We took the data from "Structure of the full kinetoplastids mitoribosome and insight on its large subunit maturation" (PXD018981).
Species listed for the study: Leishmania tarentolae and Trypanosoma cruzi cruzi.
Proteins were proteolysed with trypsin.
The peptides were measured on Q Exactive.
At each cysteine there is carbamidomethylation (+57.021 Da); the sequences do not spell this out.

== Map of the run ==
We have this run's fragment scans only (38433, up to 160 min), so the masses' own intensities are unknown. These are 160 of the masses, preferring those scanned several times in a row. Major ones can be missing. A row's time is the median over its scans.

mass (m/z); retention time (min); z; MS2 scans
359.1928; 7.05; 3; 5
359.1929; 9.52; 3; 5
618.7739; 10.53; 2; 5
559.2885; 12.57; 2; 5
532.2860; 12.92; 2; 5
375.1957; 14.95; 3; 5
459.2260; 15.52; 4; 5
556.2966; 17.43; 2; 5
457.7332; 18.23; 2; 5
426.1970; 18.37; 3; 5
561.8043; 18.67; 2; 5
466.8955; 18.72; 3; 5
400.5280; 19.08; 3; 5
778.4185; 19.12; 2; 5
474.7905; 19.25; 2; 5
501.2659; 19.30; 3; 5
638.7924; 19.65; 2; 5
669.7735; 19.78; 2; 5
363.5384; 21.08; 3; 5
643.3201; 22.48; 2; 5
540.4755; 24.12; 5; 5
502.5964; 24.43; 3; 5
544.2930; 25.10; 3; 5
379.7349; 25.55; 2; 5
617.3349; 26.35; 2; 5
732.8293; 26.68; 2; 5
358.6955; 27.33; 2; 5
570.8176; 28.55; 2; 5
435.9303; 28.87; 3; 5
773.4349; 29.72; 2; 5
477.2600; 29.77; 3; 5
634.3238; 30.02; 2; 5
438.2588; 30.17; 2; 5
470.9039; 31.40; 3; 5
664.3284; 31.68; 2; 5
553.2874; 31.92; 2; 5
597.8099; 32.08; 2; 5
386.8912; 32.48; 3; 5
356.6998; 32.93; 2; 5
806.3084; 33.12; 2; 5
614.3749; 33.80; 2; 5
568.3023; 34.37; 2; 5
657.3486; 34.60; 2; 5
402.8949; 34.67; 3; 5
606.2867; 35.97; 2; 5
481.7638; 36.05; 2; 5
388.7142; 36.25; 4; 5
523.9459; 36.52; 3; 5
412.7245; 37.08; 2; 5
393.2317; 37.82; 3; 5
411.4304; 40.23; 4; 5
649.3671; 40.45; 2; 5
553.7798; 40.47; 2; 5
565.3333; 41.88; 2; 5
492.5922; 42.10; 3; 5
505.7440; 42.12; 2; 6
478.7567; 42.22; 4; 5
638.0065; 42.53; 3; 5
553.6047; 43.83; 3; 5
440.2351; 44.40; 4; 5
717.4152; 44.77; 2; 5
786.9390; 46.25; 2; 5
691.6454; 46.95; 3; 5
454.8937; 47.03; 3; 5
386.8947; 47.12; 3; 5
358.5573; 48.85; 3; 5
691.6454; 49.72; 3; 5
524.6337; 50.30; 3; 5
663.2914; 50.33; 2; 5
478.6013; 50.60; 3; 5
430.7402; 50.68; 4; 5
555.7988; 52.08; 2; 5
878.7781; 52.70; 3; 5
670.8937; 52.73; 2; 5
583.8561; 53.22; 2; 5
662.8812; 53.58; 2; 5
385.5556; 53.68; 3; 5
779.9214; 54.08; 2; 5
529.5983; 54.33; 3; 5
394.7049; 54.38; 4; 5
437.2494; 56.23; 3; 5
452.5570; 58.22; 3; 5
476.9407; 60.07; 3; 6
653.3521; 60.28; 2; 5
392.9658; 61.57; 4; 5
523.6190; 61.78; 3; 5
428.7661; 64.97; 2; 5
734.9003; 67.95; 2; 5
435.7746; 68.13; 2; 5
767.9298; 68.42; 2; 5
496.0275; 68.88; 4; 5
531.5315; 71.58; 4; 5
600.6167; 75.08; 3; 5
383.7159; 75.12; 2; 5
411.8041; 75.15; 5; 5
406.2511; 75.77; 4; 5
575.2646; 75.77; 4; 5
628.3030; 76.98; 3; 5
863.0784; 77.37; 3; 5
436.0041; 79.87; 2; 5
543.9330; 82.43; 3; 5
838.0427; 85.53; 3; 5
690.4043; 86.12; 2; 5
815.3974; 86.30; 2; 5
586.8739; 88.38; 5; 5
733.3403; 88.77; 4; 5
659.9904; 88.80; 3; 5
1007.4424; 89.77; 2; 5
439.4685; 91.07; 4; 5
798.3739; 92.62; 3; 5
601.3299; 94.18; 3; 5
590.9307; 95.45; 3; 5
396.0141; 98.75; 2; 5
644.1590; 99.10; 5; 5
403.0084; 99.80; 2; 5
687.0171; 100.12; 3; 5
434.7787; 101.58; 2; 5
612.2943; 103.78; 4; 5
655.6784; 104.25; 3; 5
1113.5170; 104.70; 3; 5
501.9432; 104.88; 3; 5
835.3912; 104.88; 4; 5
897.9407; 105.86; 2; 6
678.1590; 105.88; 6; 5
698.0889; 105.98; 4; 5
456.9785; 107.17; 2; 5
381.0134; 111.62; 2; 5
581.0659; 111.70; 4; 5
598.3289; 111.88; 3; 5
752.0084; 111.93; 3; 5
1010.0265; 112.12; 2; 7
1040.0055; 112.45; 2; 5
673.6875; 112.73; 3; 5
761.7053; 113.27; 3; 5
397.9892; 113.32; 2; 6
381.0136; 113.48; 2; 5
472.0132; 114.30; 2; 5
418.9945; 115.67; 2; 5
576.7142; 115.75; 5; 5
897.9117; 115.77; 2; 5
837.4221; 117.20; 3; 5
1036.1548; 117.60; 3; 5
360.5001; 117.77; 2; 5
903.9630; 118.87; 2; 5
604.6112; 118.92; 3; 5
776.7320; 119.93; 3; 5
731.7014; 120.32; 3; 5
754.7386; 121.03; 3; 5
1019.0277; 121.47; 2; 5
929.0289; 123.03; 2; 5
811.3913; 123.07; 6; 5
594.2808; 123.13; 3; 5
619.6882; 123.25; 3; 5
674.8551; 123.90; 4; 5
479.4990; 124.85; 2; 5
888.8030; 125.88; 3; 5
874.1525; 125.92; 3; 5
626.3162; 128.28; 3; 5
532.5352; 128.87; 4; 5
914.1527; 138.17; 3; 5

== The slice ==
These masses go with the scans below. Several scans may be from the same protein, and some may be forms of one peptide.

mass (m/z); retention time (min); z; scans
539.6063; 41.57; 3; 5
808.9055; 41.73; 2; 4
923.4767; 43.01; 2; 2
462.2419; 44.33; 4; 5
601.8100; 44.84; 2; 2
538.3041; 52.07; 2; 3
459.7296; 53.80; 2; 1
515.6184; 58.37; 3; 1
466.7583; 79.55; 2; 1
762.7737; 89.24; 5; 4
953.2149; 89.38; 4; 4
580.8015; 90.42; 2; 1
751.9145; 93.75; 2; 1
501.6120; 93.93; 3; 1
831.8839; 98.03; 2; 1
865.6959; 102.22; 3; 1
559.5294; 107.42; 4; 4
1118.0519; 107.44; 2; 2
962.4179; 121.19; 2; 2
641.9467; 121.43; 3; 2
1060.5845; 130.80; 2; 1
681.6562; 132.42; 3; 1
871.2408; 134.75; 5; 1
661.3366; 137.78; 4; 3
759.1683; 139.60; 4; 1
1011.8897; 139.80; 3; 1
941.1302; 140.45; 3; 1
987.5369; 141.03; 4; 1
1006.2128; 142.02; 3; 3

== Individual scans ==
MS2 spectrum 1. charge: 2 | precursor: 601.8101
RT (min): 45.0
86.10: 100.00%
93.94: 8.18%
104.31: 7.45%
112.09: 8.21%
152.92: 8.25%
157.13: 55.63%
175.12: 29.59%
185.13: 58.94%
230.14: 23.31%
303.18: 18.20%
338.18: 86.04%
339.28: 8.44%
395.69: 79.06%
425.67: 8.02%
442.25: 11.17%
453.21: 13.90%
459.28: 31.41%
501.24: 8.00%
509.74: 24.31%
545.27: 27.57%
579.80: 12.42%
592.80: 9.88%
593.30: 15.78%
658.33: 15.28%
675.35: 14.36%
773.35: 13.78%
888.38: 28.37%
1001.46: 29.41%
Peptide call: LALDDTDRQR
Estimated confidence: firm, 99%
Runners-up: nothing close
Protein: Uncharacterized protein (Tc00.1047053511445.130, Q4DIY1, Trypanosoma cruzi)
Annotated peaks: imm L/I = 86.10, imm R-NH3 = 112.09, a2 = 157.13, y1 = 175.12, b2 = 185.13, y2 = 303.18, y5^2+ = 338.18, y6^2+ = 395.69, y3-NH3 = 442.25, y7^2+ = 453.21, y3 = 459.28, internal-TDRQ = 501.24, y8^2+ = 509.74, y9^2+ = 545.27, precursor-H2O^2+ = 592.80, y5-NH3 = 658.33, y5 = 675.35, y6-NH3 = 773.35, y7-NH3 = 888.38, y8-NH3 = 1001.46

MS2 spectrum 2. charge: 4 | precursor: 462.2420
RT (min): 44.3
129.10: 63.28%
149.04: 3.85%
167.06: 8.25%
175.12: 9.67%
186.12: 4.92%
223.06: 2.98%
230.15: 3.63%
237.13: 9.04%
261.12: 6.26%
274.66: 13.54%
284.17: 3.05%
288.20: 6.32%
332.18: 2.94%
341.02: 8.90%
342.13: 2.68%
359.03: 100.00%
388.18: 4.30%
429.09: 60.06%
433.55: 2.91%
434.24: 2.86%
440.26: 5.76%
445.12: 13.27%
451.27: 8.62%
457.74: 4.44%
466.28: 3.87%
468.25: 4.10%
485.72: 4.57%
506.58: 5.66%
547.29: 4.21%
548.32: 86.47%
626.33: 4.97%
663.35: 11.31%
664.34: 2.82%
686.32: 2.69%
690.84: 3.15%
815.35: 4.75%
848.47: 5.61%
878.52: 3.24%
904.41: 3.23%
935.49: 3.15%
Peptide call: TKVHEGTGTSGKDPYLR
Estimated confidence: firm, 99%
Runners-up: nothing close
Protein: Uncharacterized protein (Tc00.1047053511445.130, Q4DIY1, Trypanosoma cruzi)
Annotated peaks: y1 = 175.12, b2 = 230.15, y4^2+ = 274.66, y2 = 288.20, y5^2+ = 332.18, internal-SGKD = 388.18, b13^3+ = 433.55, y3-NH3 = 434.24, y3 = 451.27, precursor-H2O^4+ = 457.74, b4 = 466.28, y8^2+ = 468.25, y14^3+ = 506.58, y10^2+ = 547.29, y4 = 548.32, y12^2+ = 626.33, y5 = 663.35, y13^2+ = 690.84, y7 = 848.47, y8 = 935.49

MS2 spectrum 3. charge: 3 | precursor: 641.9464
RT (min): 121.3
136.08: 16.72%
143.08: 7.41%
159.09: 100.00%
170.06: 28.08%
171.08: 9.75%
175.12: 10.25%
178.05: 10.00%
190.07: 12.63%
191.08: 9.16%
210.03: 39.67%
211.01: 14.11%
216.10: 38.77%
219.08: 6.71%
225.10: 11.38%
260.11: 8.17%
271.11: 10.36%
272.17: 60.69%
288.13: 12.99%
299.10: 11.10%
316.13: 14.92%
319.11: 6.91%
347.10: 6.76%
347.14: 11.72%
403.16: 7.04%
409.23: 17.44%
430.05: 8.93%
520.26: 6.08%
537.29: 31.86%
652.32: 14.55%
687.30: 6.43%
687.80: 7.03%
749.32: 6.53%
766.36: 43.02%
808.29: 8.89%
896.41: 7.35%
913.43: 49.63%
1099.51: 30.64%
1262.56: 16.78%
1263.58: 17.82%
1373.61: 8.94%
Peptide call: WESMQYWFNDQHPR
Estimated confidence: firm, 99%
Runners-up: nothing close
Protein: Uncharacterized protein (Tc00.1047053511445.130, Q4DIY1, Trypanosoma cruzi)
Annotated peaks: imm Y = 136.08, imm W = 159.09, y1 = 175.12, internal-SM-CO = 191.08, internal-SM = 219.08, internal-MQ = 260.11, y2 = 272.17, a2 = 288.13, b2 = 316.13, internal-SMQ = 347.14, b3 = 403.16, y3 = 409.23, y4-NH3 = 520.26, y4 = 537.29, y5 = 652.32, y10-NH3^2+ = 687.30, y10-NH3^2+ isotope = 687.80, y6 = 766.36, b6-NH3 = 808.29, y7 = 913.43, y8 = 1099.51, y9 = 1262.56, y10-NH3 = 1373.61

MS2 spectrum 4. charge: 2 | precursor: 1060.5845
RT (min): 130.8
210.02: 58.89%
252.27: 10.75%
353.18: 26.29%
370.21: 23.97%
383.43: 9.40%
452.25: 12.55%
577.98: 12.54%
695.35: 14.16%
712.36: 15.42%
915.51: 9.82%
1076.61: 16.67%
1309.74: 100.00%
Peptide call: QLQVQDVPPISPAAESLLSK
Estimated confidence: tentative, 60%
Runners-up: nothing close
Protein: Uncharacterized protein (Tc00.1047053511445.130, Q4DIY1, Trypanosoma cruzi), if the peptide is right
Annotated peaks: b3-NH3 = 353.18, b3 = 370.21, b4-NH3 = 452.25, b6-NH3 = 695.35, b6 = 712.36, y9 = 915.51, y13 = 1309.74

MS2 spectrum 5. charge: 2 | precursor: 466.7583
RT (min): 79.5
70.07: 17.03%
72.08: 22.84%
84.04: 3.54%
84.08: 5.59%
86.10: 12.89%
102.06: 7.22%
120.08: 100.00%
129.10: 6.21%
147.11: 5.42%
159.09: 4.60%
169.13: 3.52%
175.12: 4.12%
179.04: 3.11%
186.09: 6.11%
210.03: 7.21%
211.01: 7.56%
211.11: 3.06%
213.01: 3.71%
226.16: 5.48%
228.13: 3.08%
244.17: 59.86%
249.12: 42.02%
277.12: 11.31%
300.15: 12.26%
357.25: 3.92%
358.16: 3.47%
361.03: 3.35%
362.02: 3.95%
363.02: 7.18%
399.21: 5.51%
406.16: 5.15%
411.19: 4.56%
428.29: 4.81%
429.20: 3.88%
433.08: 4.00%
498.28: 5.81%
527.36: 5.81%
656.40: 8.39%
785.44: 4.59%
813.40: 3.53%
Peptide call: FEEVAIPK
Estimated confidence: firm, 99%
Runners-up: nothing close
Protein: Uncharacterized protein (Tc00.1047053511445.130, Q4DIY1, Trypanosoma cruzi)
Annotated peaks: imm P = 70.07, imm V = 72.08, imm E-H2O = 84.04, imm K-NH3 = 84.08, imm L/I = 86.10, imm E = 102.06, imm F = 120.08, y1-H2O = 129.10, y1 = 147.11, y2-H2O = 226.16, y2 = 244.17, a2 = 249.12, b2 = 277.12, internal-EVA = 300.15, y3 = 357.25, internal-EEV = 358.16, b3 = 406.16, y4 = 428.29, internal-EEVA = 429.20, y5 = 527.36, y6 = 656.40, y7 = 785.44

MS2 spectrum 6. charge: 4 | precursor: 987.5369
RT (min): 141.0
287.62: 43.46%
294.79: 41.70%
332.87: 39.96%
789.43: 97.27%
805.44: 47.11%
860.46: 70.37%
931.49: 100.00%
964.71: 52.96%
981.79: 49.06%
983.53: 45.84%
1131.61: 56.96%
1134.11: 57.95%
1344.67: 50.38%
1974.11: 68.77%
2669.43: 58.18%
Peptide call: LILGTHGAGVVQHASVSQPLSVNFQSSVTVAAPAADLFR at M+2
Estimated confidence: tentative, 50%
Runners-up: LILGTHGAGVVQHASVSQPLSVN[Deamidated]FQSSVTVAAPAADLFR at M+1 [speculative, 5%]
The 1 Da shift has two readings: isotope or deamidation.
Protein: Uncharacterized protein (Tc00.1047053511445.130, Q4DIY1, Trypanosoma cruzi), if the peptide is right
Annotated peaks for the first candidate: y7 = 789.43, b17-H2O^2+ = 805.44, y8 = 860.46, y9 = 931.49, b20^2+ = 983.53, y11 = 1131.61

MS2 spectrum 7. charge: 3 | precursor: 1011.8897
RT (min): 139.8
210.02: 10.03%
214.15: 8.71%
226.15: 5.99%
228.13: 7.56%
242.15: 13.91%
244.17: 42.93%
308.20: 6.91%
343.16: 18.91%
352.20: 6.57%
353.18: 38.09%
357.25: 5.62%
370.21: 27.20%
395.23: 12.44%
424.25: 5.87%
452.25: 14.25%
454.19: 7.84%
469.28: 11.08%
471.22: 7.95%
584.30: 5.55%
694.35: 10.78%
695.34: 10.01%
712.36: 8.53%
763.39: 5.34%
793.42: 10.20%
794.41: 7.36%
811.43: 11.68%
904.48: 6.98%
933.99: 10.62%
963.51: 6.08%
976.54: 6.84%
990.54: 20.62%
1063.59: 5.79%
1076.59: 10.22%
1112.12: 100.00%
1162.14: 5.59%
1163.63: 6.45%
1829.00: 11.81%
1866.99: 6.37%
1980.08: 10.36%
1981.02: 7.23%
Peptide call: QLQVQDVPPISPAAESLLSKFEEVAIPK
Estimated confidence: good, 90%
Runners-up: nothing close
Protein: Uncharacterized protein (Tc00.1047053511445.130, Q4DIY1, Trypanosoma cruzi)
Annotated peaks: a2 = 214.15, y2-H2O = 226.15, internal-QV = 228.13, b2 = 242.15, y2 = 244.17, internal-PPI = 308.20, internal-VQD = 343.16, b3-H2O = 352.20, b3-NH3 = 353.18, y3 = 357.25, b3 = 370.21, internal-PPIS = 395.23, b4-NH3 = 452.25, b4 = 469.28, internal-QVQD = 471.22, b6-H2O = 694.35, b6-NH3 = 695.34, b6 = 712.36, b7-H2O = 793.42, b7 = 811.43, y20^2+ = 1063.59, y21^2+ = 1112.12, y17 = 1829.00

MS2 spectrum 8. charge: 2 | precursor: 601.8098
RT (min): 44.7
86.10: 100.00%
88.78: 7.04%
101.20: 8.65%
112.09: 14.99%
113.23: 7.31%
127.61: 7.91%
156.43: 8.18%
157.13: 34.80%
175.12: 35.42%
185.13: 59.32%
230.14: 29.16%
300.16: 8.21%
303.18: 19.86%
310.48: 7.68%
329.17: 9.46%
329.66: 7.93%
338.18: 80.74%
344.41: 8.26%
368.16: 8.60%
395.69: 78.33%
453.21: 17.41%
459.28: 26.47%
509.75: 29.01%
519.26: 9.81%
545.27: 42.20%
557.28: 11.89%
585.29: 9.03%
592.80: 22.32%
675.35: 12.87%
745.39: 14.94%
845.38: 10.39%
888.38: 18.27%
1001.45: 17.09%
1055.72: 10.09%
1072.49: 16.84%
The same precursor as scan 1 and at about the same time. Recurring here: that scan's y2, y3, y5, y5^2+, y6^2+, y7^2+, y8^2+ and y9^2+.
Peptide call: LALDDTDRQR
Estimated confidence: firm, 99%
Runners-up: nothing close
Protein: Uncharacterized protein (Tc00.1047053511445.130, Q4DIY1, Trypanosoma cruzi)
Annotated peaks: imm L/I = 86.10, imm R-NH3 = 112.09, a2 = 157.13, y1 = 175.12, b2 = 185.13, y2 = 303.18, y5-H2O^2+ = 329.17, y5-NH3^2+ = 329.66, y5^2+ = 338.18, y6^2+ = 395.69, y7^2+ = 453.21, y3 = 459.28, y8^2+ = 509.75, y9^2+ = 545.27, y4-NH3 = 557.28, precursor-H2O^2+ = 592.80, y5 = 675.35, y7-NH3 = 888.38, y8-NH3 = 1001.45, y9-NH3 = 1072.49

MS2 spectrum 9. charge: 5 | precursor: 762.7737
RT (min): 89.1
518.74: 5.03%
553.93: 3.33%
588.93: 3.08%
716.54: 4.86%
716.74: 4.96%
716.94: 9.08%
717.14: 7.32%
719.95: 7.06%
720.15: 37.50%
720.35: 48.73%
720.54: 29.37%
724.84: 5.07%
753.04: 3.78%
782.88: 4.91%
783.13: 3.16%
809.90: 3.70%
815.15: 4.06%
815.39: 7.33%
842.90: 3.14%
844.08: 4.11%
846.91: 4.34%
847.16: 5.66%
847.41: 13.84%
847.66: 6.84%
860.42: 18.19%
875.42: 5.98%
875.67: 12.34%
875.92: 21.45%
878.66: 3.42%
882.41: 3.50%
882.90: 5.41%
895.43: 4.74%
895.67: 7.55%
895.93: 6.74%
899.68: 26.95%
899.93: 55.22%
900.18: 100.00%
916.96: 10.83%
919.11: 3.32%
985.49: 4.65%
Peptide call: TLPNQESREPESSVSQAHITVAPTVDECSTLDRR
Estimated confidence: tentative, 60%
Runners-up: nothing close
Protein: Uncharacterized protein (Tc00.1047053511445.130, Q4DIY1, Trypanosoma cruzi), if the peptide is right
Annotated peaks: y8^2+ = 518.74, y32^5+ = 719.95, y12^2+ = 724.84, y14^2+ = 809.90, y15^2+ = 860.42, y16^2+ = 916.96, y25^3+ = 919.11, y17^2+ = 985.49

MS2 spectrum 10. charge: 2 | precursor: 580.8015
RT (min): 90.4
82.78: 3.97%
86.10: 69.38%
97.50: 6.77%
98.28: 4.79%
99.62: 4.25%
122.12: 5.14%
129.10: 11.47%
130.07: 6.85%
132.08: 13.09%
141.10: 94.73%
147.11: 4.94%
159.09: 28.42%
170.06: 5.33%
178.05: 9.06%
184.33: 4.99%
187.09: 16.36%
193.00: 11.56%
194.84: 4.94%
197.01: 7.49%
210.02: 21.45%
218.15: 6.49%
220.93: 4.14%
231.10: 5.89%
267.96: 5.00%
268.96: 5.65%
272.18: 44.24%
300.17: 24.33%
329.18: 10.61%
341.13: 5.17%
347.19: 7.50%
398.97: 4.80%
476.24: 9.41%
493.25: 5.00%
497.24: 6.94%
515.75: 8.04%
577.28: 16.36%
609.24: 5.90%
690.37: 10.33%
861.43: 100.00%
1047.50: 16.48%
Peptide call: LWGNLTEEAK
Estimated confidence: firm, 99%
Runners-up: nothing close
Protein: Uncharacterized protein (Tc00.1047053511445.130, Q4DIY1, Trypanosoma cruzi)
Annotated peaks: imm L/I = 86.10, y1-H2O = 129.10, y1 = 147.11, imm W = 159.09, y2 = 218.15, internal-TE = 231.10, a2 = 272.18, b2 = 300.17, y3-H2O = 329.18, y3 = 347.19, y4 = 476.24, y9-NH3^2+ = 515.75, y5 = 577.28, y6 = 690.37, y8 = 861.43, y9 = 1047.50

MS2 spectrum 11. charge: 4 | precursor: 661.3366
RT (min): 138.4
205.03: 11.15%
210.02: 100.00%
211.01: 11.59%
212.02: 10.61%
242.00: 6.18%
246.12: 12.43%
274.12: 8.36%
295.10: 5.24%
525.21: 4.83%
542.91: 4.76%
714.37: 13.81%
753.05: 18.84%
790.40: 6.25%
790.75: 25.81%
Peptide call: no confident match

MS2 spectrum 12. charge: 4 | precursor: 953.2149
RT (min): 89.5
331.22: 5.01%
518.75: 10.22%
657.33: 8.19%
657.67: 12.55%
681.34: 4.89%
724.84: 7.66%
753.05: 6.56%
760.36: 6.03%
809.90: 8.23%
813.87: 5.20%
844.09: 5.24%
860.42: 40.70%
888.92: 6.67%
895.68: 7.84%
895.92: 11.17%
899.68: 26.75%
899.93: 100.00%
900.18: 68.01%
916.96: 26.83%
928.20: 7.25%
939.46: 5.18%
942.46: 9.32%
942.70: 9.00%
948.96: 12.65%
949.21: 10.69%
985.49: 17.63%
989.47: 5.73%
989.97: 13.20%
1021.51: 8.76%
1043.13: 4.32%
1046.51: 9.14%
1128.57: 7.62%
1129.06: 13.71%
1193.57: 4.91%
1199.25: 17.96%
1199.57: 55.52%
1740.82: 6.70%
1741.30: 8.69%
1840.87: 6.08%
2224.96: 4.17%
Peptide call: TLPNQESREPESSVSQAHITVAPTVDECSTLDRR
Estimated confidence: good, 90%
Runners-up: nothing close
Protein: Uncharacterized protein (Tc00.1047053511445.130, Q4DIY1, Trypanosoma cruzi)
Annotated peaks: y2 = 331.22, y8^2+ = 518.75, y17^3+ = 657.33, y17^3+ isotope = 657.67, y12^2+ = 724.84, y13^2+ = 760.36, y14^2+ = 809.90, y15^2+ = 860.42, y32^4+ = 899.68, y32^4+ isotope = 899.93, y32^4+ 2nd isotope = 900.18, y16^2+ = 916.96, precursor-NH3^4+ = 948.96, precursor-NH3^4+ isotope = 949.21, y17^2+ = 985.49, b18^2+ = 989.47, b18^2+ isotope = 989.97, y20^2+ = 1128.57, y32^3+ = 1199.25, y32^3+ isotope = 1199.57, y31-H2O^2+ = 1740.82, y31-NH3^2+ = 1741.30, b17 = 1840.87

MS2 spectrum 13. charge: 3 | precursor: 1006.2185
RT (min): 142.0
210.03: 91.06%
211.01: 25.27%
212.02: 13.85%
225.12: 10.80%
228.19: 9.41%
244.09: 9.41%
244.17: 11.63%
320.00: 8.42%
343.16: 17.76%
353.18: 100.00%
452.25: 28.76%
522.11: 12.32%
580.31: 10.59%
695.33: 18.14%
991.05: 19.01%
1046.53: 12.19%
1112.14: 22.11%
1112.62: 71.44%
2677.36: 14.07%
Peptide call: [Gln->pyro-Glu]-QLQVQDVPPISPAAESLLSKFEEVAIPK
Estimated confidence: good, 90%
Runners-up: nothing close
Protein: Uncharacterized protein (Tc00.1047053511445.130, Q4DIY1, Trypanosoma cruzi)
Annotated peaks: b2 = 225.12, y2 = 244.17, internal-VQD = 343.16, b3 = 353.18, b4 = 452.25, b5 = 580.31, b6 = 695.33

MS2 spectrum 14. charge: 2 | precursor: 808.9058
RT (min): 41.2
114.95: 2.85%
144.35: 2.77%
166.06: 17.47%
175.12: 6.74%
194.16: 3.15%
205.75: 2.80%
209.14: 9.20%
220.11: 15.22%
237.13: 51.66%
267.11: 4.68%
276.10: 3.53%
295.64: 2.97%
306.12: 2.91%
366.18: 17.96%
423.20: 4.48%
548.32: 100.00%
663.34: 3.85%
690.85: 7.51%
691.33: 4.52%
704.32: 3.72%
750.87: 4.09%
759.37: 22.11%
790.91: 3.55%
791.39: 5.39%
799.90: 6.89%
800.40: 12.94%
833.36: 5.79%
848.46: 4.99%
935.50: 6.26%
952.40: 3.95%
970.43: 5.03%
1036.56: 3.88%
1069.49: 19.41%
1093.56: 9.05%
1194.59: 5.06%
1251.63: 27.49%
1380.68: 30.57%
Compared with scan 2, the neutral mass is about 229.14 Da lighter. Recurring here: scan 2's y1, y4, y5, y7, y8 and y13^2+. Shifted by that mass: that scan's b4 to 237.13 (b2 here).
Peptide call: VHEGTGTSGKDPYLR
Estimated confidence: firm, 99%
Runners-up: nothing close
Protein: Uncharacterized protein (Tc00.1047053511445.130, Q4DIY1, Trypanosoma cruzi)
Annotated peaks: y1 = 175.12, a2 = 209.14, b2 = 237.13, internal-HE = 267.11, b3 = 366.18, b4 = 423.20, y4 = 548.32, y5 = 663.34, y13^2+ = 690.85, y14-NH3^2+ = 750.87, y14^2+ = 759.37, precursor-H2O^2+ = 799.90, precursor-NH3^2+ = 800.40, y7 = 848.46, y8 = 935.50, y9 = 1036.56, b11 = 1069.49, y10 = 1093.56, y11 = 1194.59, y12 = 1251.63, y13 = 1380.68

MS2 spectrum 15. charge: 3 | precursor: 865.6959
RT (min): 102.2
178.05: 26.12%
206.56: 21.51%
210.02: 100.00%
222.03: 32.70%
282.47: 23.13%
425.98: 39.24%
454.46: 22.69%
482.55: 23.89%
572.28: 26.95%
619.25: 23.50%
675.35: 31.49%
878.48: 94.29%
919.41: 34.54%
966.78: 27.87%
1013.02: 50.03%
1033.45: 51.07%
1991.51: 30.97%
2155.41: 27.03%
Peptide call: no peptide assigned

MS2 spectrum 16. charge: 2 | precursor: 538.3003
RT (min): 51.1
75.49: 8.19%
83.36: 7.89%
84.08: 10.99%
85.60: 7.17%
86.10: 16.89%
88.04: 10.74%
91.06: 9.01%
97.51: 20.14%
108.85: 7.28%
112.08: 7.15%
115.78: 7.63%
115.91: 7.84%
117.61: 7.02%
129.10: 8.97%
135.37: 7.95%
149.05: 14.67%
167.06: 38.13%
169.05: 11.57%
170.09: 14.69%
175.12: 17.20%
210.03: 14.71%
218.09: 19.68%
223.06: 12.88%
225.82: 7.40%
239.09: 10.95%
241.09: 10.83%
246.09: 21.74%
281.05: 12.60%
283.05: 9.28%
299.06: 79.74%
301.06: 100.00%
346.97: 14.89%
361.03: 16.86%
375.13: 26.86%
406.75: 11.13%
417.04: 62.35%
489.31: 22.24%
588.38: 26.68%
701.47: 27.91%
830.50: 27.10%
Peptide call: NMELVVSKR
Estimated confidence: firm, 99%
Runners-up: nothing close
Protein: Small ribosomal subunit protein mS29 (C3747_202g20, A0A2V2VYK7, Trypanosoma cruzi)
Annotated peaks: imm K-NH3 = 84.08, imm L/I = 86.10, y1 = 175.12, a2 = 218.09, b2 = 246.09, b3 = 375.13, y7-H2O^2+ = 406.75, y4 = 489.31, y5 = 588.38, y6 = 701.47, y7 = 830.50

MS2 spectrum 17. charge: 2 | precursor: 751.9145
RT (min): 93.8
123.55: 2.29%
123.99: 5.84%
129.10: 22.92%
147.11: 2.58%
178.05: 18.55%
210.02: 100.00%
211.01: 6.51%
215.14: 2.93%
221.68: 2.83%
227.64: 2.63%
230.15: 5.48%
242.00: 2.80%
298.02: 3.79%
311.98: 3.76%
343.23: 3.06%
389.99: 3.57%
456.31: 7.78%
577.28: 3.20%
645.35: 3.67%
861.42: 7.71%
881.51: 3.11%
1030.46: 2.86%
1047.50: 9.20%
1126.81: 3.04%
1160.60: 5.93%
Relative to scan 10, this peptide measures about 342.23 Da heavier. The peaks in common include that scan's y1, y5, y8 and y9.
Peptide call: LTKLWGNLTEEAK
Estimated confidence: firm, 99%
Runners-up: nothing close
Protein: Uncharacterized protein (Tc00.1047053511445.130, Q4DIY1, Trypanosoma cruzi)
Annotated peaks: y1-H2O = 129.10, y1 = 147.11, b2 = 215.14, b3 = 343.23, b4 = 456.31, y5 = 577.28, y8 = 861.42, y9-NH3 = 1030.46, y9 = 1047.50, y10 = 1160.60

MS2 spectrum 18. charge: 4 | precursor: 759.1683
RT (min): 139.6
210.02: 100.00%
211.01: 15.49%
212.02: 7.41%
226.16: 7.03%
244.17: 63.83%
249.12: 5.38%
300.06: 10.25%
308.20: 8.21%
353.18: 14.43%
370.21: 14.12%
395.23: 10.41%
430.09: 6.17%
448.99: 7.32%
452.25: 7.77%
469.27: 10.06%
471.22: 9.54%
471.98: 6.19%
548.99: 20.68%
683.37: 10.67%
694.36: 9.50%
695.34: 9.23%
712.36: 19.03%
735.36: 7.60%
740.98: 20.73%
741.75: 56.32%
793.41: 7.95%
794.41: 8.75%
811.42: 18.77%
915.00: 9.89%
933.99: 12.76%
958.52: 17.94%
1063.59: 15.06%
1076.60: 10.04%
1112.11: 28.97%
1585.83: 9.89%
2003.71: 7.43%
Same neutral mass as scan 7, in a different charge state and at about the same time. Shared peaks include that scan's b3, b4, b6, b7, y2, y20^2+ and y21^2+.
Peptide call: QLQVQDVPPISPAAESLLSKFEEVAIPK
Estimated confidence: good, 90%
Runners-up: nothing close
Protein: Uncharacterized protein (Tc00.1047053511445.130, Q4DIY1, Trypanosoma cruzi)
Annotated peaks: y2-H2O = 226.16, y2 = 244.17, internal-PPI = 308.20, b3-NH3 = 353.18, b3 = 370.21, b4-NH3 = 452.25, b4 = 469.27, b6-H2O = 694.36, b6-NH3 = 695.34, b6 = 712.36, y21^3+ = 741.75, b7-H2O = 793.41, b7-NH3 = 794.41, b7 = 811.42, y17^2+ = 915.00, y18^2+ = 958.52, y20^2+ = 1063.59, y21^2+ = 1112.11

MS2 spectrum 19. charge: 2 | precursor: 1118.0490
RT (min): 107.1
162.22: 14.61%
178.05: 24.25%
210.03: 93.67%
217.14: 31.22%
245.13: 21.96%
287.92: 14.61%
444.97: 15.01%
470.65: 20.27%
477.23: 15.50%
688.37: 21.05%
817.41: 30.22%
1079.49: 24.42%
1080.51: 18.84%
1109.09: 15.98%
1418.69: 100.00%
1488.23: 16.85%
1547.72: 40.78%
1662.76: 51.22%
Peptide call: MILSKDEPNKFFFTCTTR
Estimated confidence: good, 90%
Runners-up: nothing close
Protein: Small ribosomal subunit protein mS29 (C3747_202g20, A0A2V2VYK7, Trypanosoma cruzi)
Annotated peaks: a2 = 217.14, b2 = 245.13, b6 = 688.37, b7 = 817.41, y8 = 1079.49, y11 = 1418.69, y12 = 1547.72, y13 = 1662.76

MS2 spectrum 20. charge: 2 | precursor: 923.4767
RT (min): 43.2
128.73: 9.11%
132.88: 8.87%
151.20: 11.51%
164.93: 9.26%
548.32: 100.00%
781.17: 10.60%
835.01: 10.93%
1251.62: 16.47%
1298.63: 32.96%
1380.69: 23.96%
Against scan 14, this peptide measures about 229.14 Da heavier. The peaks in common include scan 14's y4, y12 and y13. Shifted by that mass: that scan's b11 to 1298.63 (b13 here).
Peptide call: TKVHEGTGTSGKDPYLR
Estimated confidence: tentative, 60%
Runners-up: nothing close
Protein: Uncharacterized protein (Tc00.1047053511445.130, Q4DIY1, Trypanosoma cruzi), if the peptide is right
Annotated peaks: y4 = 548.32, y12 = 1251.62, b13 = 1298.63, y13 = 1380.69

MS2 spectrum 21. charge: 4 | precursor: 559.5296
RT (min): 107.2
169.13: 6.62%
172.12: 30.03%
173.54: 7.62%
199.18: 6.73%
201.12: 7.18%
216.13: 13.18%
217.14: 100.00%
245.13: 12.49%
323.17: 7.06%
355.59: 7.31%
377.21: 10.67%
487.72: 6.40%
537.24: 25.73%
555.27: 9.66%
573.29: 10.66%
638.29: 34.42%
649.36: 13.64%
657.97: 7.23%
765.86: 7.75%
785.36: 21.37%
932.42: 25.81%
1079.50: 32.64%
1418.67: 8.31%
The same neutral mass as scan 19, in a different charge state and at about the same time. Recurring here: that scan's b2, y8 and y11.
Peptide call: MILSKDEPNKFFFTCTTR
Estimated confidence: good, 90%
Runners-up: nothing close
Protein: Small ribosomal subunit protein mS29 (C3747_202g20, A0A2V2VYK7, Trypanosoma cruzi)
Annotated peaks: internal-LS = 201.12, internal-SK = 216.13, a2 = 217.14, b2 = 245.13, y3 = 377.21, y4 = 537.24, precursor-NH3^4+ = 555.27, y5 = 638.29, y12-NH3^2+ = 765.86, y6 = 785.36, y7 = 932.42, y8 = 1079.50, y11 = 1418.67

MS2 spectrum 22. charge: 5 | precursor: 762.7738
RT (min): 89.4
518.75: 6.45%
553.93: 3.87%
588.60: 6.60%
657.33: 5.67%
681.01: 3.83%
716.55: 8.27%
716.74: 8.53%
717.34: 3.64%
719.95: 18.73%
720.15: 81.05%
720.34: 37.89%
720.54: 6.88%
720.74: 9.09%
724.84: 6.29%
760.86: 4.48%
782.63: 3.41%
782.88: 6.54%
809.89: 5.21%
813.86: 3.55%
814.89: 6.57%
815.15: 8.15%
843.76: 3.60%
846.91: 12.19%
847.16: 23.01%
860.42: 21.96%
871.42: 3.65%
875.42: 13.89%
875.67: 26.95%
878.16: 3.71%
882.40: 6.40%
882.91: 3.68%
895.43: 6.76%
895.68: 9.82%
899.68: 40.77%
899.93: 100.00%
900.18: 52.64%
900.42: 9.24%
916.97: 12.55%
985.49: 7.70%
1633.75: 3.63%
The same neutral mass as scan 12, in a different charge state and at about the same time. Shared peaks include that scan's y8^2+, y12^2+, y14^2+, y15^2+, y16^2+, y17^2+ and y17^3+.
Peptide call: TLPNQESREPESSVSQAHITVAPTVDECSTLDRR
Estimated confidence: tentative, 60%
Runners-up: nothing close
Protein: Uncharacterized protein (Tc00.1047053511445.130, Q4DIY1, Trypanosoma cruzi), if the peptide is right
Annotated peaks: y8^2+ = 518.75, y17^3+ = 657.33, y18^3+ = 681.01, y12^2+ = 724.84, y14^2+ = 809.89, y23^3+ = 843.76, y15^2+ = 860.42, y16^2+ = 916.97, y17^2+ = 985.49

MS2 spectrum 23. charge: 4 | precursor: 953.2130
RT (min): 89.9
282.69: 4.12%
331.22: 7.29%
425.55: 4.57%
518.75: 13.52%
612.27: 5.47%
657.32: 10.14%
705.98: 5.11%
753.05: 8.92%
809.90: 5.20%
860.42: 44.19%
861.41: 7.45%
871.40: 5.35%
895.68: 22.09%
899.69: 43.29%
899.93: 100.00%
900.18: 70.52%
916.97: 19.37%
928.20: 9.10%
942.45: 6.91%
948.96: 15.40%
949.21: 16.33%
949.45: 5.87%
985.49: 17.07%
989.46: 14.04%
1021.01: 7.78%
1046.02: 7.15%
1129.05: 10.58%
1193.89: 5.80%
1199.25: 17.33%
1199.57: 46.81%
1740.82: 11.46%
The same precursor as scan 12 and at about the same time. Recurring here: scan 12's y2, y8^2+, y14^2+, y15^2+, y16^2+, y17^2+, y17^3+ and y32^3+.
Peptide call: TLPNQESREPESSVSQAHITVAPTVDECSTLDRR
Estimated confidence: tentative, 60%
Runners-up: nothing close
Protein: Uncharacterized protein (Tc00.1047053511445.130, Q4DIY1, Trypanosoma cruzi), if the peptide is right
Annotated peaks: y2 = 331.22, y8^2+ = 518.75, y17^3+ = 657.32, y14^2+ = 809.90, y15^2+ = 860.42, y16^2+ = 916.97, precursor-NH3^4+ = 948.96, precursor-NH3^4+ isotope = 949.21, y17^2+ = 985.49, b18^2+ = 989.46, y18^2+ = 1021.01, b19^2+ = 1046.02, y32^3+ = 1199.25, y31-H2O^2+ = 1740.82

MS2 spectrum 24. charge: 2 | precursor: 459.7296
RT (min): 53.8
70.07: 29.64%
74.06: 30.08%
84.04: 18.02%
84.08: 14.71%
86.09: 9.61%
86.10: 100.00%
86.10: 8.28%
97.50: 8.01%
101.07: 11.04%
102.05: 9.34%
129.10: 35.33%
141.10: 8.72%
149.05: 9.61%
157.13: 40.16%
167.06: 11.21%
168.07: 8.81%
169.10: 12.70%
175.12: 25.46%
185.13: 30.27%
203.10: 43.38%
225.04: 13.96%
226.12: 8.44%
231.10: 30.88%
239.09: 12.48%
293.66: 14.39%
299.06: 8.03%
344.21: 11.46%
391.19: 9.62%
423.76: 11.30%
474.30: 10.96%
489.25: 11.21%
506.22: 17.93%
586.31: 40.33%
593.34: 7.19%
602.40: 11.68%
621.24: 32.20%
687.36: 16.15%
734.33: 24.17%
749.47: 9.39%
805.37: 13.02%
Relative to scan 8, the neutral mass is about 284.16 Da lighter. Recurring here: scan 8's b2 and y1. Shifted by that mass: that scan's y5 to 391.19 (y3 here).
Peptide call: LALDDTDR
Estimated confidence: firm, 98%
Runners-up: nothing close
Protein: Uncharacterized protein (Tc00.1047053511445.130, Q4DIY1, Trypanosoma cruzi)
Annotated peaks: imm T = 74.06, imm L/I = 86.10, a2 = 157.13, y1 = 175.12, b2 = 185.13, y3 = 391.19, y4 = 506.22, y5 = 621.24, y6 = 734.33, y7 = 805.37

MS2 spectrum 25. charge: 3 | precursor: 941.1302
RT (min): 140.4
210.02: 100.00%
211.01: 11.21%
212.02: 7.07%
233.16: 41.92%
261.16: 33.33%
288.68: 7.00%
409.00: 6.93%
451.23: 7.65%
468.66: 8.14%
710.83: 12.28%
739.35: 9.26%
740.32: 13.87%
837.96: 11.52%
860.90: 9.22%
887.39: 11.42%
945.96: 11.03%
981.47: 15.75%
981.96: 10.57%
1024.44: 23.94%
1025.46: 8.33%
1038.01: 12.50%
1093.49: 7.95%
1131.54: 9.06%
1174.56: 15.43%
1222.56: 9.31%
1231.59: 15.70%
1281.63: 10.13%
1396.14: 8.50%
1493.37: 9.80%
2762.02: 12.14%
Peptide call: FLVNSGELAGLGWGPLWHFSSDFER
Estimated confidence: firm, 99%
Runners-up: nothing close
Protein: Small ribosomal subunit protein mS29 (C3747_202g20, A0A2V2VYK7, Trypanosoma cruzi)
Annotated peaks: a2 = 233.16, b2 = 261.16, y3 = 451.23, y11^2+ = 710.83, y12^2+ = 739.35, y6 = 740.32, y14^2+ = 860.90, y7 = 887.39, y16^2+ = 945.96, y17^2+ = 981.47, y8 = 1024.44, y18^2+ = 1038.01, y21^2+ = 1174.56, y22-H2O^2+ = 1222.56, y22^2+ = 1231.59

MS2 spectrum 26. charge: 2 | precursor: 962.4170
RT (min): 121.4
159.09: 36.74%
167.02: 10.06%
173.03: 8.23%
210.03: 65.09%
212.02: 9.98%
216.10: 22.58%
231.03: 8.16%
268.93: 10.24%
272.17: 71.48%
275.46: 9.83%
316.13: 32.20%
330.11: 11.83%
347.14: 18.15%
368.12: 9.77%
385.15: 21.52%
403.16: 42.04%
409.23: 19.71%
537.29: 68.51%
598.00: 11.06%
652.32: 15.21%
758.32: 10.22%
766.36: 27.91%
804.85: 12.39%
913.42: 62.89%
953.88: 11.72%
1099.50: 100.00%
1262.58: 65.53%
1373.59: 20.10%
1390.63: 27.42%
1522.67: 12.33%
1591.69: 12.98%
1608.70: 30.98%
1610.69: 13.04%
The same neutral mass as scan 3, in a different charge state and at about the same time. Recurring here: scan 3's b3, y2, y3, y4, y6, y7, y8 and y9.
Peptide call: WESMQYWFNDQHPR
Estimated confidence: firm, 99%
Runners-up: nothing close
Protein: Uncharacterized protein (Tc00.1047053511445.130, Q4DIY1, Trypanosoma cruzi)
Annotated peaks: imm W = 159.09, y2 = 272.17, b2 = 316.13, internal-SMQ = 347.14, b3-H2O = 385.15, b3 = 403.16, y3 = 409.23, y4 = 537.29, y6 = 766.36, y12^2+ = 804.85, y7 = 913.42, y8 = 1099.50, y9 = 1262.58, y10-NH3 = 1373.59, y10 = 1390.63, y12 = 1608.70

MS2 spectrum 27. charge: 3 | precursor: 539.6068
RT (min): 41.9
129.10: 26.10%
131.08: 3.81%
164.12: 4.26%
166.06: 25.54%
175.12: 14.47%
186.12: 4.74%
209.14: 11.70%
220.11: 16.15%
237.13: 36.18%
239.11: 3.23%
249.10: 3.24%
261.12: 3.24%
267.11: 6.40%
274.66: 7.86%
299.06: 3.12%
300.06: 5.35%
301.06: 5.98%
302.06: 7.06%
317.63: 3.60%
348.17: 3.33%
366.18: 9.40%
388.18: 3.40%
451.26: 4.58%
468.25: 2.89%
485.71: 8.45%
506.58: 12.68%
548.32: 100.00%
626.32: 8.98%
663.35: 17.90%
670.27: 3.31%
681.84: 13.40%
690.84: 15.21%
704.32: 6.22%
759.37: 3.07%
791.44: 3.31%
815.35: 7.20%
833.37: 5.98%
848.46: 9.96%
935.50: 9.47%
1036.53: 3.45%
Same neutral mass as scan 14, at another charge. The peaks in common include that scan's b3, y1, y4, y5, y7, y8, y13^2+ and y14^2+.
Peptide call: VHEGTGTSGKDPYLR
Estimated confidence: firm, 99%
Runners-up: nothing close
Protein: Uncharacterized protein (Tc00.1047053511445.130, Q4DIY1, Trypanosoma cruzi)
Annotated peaks: y1 = 175.12, internal-GK = 186.12, a2 = 209.14, b2 = 237.13, internal-HE-CO = 239.11, internal-HE-H2O = 249.10, internal-PY = 261.12, internal-HE = 267.11, y4^2+ = 274.66, b3-H2O = 348.17, b3 = 366.18, internal-SGKD = 388.18, y3 = 451.26, y8^2+ = 468.25, y14^3+ = 506.58, y4 = 548.32, y12^2+ = 626.32, y5 = 663.35, y13-H2O^2+ = 681.84, y13^2+ = 690.84, y14^2+ = 759.37, y6 = 791.44, y7 = 848.46, y8 = 935.50, y9 = 1036.53

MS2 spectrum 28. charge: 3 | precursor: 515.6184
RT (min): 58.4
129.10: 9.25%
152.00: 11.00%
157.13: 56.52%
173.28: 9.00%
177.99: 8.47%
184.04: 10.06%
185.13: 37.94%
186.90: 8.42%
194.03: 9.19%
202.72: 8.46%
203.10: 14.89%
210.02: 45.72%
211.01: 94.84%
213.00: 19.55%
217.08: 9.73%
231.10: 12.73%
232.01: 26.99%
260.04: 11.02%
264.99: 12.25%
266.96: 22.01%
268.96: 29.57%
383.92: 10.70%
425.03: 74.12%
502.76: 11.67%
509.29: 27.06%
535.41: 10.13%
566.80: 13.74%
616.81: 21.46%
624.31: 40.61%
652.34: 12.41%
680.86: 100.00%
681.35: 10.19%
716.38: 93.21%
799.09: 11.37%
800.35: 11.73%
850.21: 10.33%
Relative to scan 1, this peptide measures about 342.23 Da heavier. Shared peaks include scan 1's b2. Shifted by that mass, divided by the ion's charge: scan 1's y5^2+ to 509.29 (y8^2+ here), y6^2+ to 566.80 (y9^2+ here), y7^2+ to 624.31 (y10^2+ here), y8^2+ to 680.86 (y11^2+ here), y9^2+ to 716.38 (y12^2+ here).
Peptide call: LALDDTDRQRLTK
Estimated confidence: good, 90%
Runners-up: nothing close
Protein: Uncharacterized protein (Tc00.1047053511445.130, Q4DIY1, Trypanosoma cruzi)
Annotated peaks: y1-H2O = 129.10, a2 = 157.13, b2 = 185.13, y8^2+ = 509.29, y9^2+ = 566.80, y10^2+ = 624.31, y11^2+ = 680.86, y12^2+ = 716.38

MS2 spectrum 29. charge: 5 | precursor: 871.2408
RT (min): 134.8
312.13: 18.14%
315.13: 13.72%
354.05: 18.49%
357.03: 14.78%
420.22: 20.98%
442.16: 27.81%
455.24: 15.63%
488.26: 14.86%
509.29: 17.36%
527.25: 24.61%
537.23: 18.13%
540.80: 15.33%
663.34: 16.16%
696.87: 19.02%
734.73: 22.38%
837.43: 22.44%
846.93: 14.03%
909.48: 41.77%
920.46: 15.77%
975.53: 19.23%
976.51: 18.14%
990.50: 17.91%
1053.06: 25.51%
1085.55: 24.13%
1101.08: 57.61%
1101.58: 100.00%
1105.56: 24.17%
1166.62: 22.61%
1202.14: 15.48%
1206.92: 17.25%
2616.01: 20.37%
Peptide call: none found

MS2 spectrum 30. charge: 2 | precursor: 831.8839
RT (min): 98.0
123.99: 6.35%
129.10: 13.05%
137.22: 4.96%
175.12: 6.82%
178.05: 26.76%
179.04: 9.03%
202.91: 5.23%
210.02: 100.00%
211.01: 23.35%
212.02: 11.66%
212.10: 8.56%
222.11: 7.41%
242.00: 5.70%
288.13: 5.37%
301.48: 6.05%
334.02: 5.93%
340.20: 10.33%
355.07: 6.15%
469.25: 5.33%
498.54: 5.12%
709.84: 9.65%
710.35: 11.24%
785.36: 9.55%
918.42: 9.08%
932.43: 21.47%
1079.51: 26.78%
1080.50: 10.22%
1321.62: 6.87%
Compared with scan 21, the neutral mass is about 572.34 Da lighter. Recurring here: scan 21's y6, y7 and y8.
Peptide call: DEPNKFFFTCTTR
Estimated confidence: firm, 99%
Runners-up: nothing close
Protein: Small ribosomal subunit protein mS29 (C3747_202g20, A0A2V2VYK7, Trypanosoma cruzi)
Annotated peaks: y1 = 175.12, internal-PNK = 340.20, y11^2+ = 709.84, y6 = 785.36, y7 = 932.43, y8 = 1079.51, y10 = 1321.62

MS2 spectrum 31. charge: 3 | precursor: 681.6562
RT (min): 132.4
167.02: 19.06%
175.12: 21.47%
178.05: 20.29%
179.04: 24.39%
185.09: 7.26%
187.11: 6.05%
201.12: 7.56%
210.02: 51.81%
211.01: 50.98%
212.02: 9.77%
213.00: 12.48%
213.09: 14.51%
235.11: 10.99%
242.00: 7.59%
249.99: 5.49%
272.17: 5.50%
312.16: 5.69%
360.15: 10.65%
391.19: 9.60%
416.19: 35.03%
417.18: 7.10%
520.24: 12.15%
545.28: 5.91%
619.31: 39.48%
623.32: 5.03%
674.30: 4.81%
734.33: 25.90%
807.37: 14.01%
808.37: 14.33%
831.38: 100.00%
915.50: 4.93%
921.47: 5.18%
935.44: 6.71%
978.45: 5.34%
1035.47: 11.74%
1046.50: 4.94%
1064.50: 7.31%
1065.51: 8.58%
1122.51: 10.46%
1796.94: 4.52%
Peptide call: DFKPFDGISGFPDVETDR at M+1
Estimated confidence: firm, 99%
Runners-up: nothing close
Protein: Small ribosomal subunit protein mS29 (C3747_202g20, A0A2V2VYK7, Trypanosoma cruzi)
Annotated peaks: y1 = 175.12, internal-PD-CO = 185.09, internal-IS = 201.12, internal-PD = 213.09, a2 = 235.11, internal-PDV = 312.16, internal-PFD = 360.15, b3 = 391.19, y7^2+ = 416.19, internal-PFDG = 417.18, y4 = 520.24, y5 = 619.31, y6 = 734.33, b7 = 807.37, b7 isotope = 808.37, y7 = 831.38, y8 = 978.45, y9 = 1035.47, b10-H2O = 1046.50, b10 = 1064.50, b10 isotope = 1065.51, y10 = 1122.51

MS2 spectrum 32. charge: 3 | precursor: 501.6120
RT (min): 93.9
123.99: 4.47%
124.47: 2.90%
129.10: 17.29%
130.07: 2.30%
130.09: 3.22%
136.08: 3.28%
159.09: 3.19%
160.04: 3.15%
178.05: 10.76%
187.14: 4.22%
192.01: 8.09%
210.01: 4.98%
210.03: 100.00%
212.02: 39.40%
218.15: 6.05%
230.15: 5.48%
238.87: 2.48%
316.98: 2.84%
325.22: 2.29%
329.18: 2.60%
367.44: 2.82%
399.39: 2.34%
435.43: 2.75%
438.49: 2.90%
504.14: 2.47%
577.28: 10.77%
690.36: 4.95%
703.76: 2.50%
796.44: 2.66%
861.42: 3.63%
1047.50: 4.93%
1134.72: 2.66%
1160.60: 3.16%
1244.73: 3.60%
Same neutral mass as scan 17, at another charge and at about the same time. Shared peaks include scan 17's y5, y8, y9 and y10.
Peptide call: LTKLWGNLTEEAK
Estimated confidence: firm, 99%
Runners-up: nothing close
Protein: Uncharacterized protein (Tc00.1047053511445.130, Q4DIY1, Trypanosoma cruzi)
Annotated peaks: y1-H2O = 129.10, y1-NH3 = 130.09, imm W = 159.09, a2 = 187.14, y2 = 218.15, b3-H2O = 325.22, y3-H2O = 329.18, y5 = 577.28, y6 = 690.36, b7-NH3 = 796.44, y8 = 861.42, y9 = 1047.50, y10 = 1160.60

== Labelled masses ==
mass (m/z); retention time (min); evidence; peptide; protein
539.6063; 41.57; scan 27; VHEGTGTSGKDPYLR; Uncharacterized protein (Q4DIY1)
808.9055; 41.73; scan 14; VHEGTGTSGKDPYLR; Uncharacterized protein (Q4DIY1)
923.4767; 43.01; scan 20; TKVHEGTGTSGKDPYLR (uncertain); Uncharacterized protein (Q4DIY1), if the peptide is right
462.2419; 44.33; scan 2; TKVHEGTGTSGKDPYLR; Uncharacterized protein (Q4DIY1)
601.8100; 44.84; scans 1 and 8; LALDDTDRQR; Uncharacterized protein (Q4DIY1)
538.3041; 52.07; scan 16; NMELVVSKR; Small ribosomal subunit protein mS29 (A0A2V2VYK7)
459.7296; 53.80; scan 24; LALDDTDR; Uncharacterized protein (Q4DIY1)
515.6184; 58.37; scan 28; LALDDTDRQRLTK; Uncharacterized protein (Q4DIY1)
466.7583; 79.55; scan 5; FEEVAIPK; Uncharacterized protein (Q4DIY1)
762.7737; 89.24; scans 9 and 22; TLPNQESREPESSVSQAHITVAPTVDECSTLDRR (uncertain); Uncharacterized protein (Q4DIY1), if the peptide is right
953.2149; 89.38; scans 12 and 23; TLPNQESREPESSVSQAHITVAPTVDECSTLDRR; Uncharacterized protein (Q4DIY1)
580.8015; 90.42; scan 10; LWGNLTEEAK; Uncharacterized protein (Q4DIY1)
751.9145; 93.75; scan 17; LTKLWGNLTEEAK; Uncharacterized protein (Q4DIY1)
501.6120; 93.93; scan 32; LTKLWGNLTEEAK; Uncharacterized protein (Q4DIY1)
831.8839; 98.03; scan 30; DEPNKFFFTCTTR; Small ribosomal subunit protein mS29 (A0A2V2VYK7)
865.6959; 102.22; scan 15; unassigned; -
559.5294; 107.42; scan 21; MILSKDEPNKFFFTCTTR; Small ribosomal subunit protein mS29 (A0A2V2VYK7)
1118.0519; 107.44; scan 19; MILSKDEPNKFFFTCTTR; Small ribosomal subunit protein mS29 (A0A2V2VYK7)
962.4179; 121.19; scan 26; WESMQYWFNDQHPR; Uncharacterized protein (Q4DIY1)
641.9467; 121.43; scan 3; WESMQYWFNDQHPR; Uncharacterized protein (Q4DIY1)
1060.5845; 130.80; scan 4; QLQVQDVPPISPAAESLLSK (uncertain); Uncharacterized protein (Q4DIY1), if the peptide is right
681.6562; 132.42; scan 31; DFKPFDGISGFPDVETDR at M+1; Small ribosomal subunit protein mS29 (A0A2V2VYK7)
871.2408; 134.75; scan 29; unassigned; -
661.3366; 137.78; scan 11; unassigned; -
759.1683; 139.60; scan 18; QLQVQDVPPISPAAESLLSKFEEVAIPK; Uncharacterized protein (Q4DIY1)
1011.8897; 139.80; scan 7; QLQVQDVPPISPAAESLLSKFEEVAIPK; Uncharacterized protein (Q4DIY1)
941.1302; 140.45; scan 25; FLVNSGELAGLGWGPLWHFSSDFER; Small ribosomal subunit protein mS29 (A0A2V2VYK7)
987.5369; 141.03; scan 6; LILGTHGAGVVQHASVSQPLSVNFQSSVTVAAPAADLFR at M+2 (uncertain); Uncharacterized protein (Q4DIY1), if the peptide is right
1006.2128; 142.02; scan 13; [Gln->pyro-Glu]-QLQVQDVPPISPAAESLLSKFEEVAIPK; Uncharacterized protein (Q4DIY1)

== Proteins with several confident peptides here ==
- Scans 1, 2, 3, 5, 7, 8, 10, 12, 13, 14, 17, 18, 24, 26, 27, 28 and 32: 11 peptides of Uncharacterized protein (Tc00.1047053511445.130, Q4DIY1, Trypanosoma cruzi). These scans cover residues 76-140 and 147-197 of its 874 residues. Scans 4, 6, 9, 20, 22 and 23 may belong here too.
- Scans 16, 19, 21, 25, 30 and 31: 5 peptides of Small ribosomal subunit protein mS29 (C3747_202g20, A0A2V2VYK7, Trypanosoma cruzi). These scans cover residues 342-377, 415-439 and 482-490 of its 500 residues.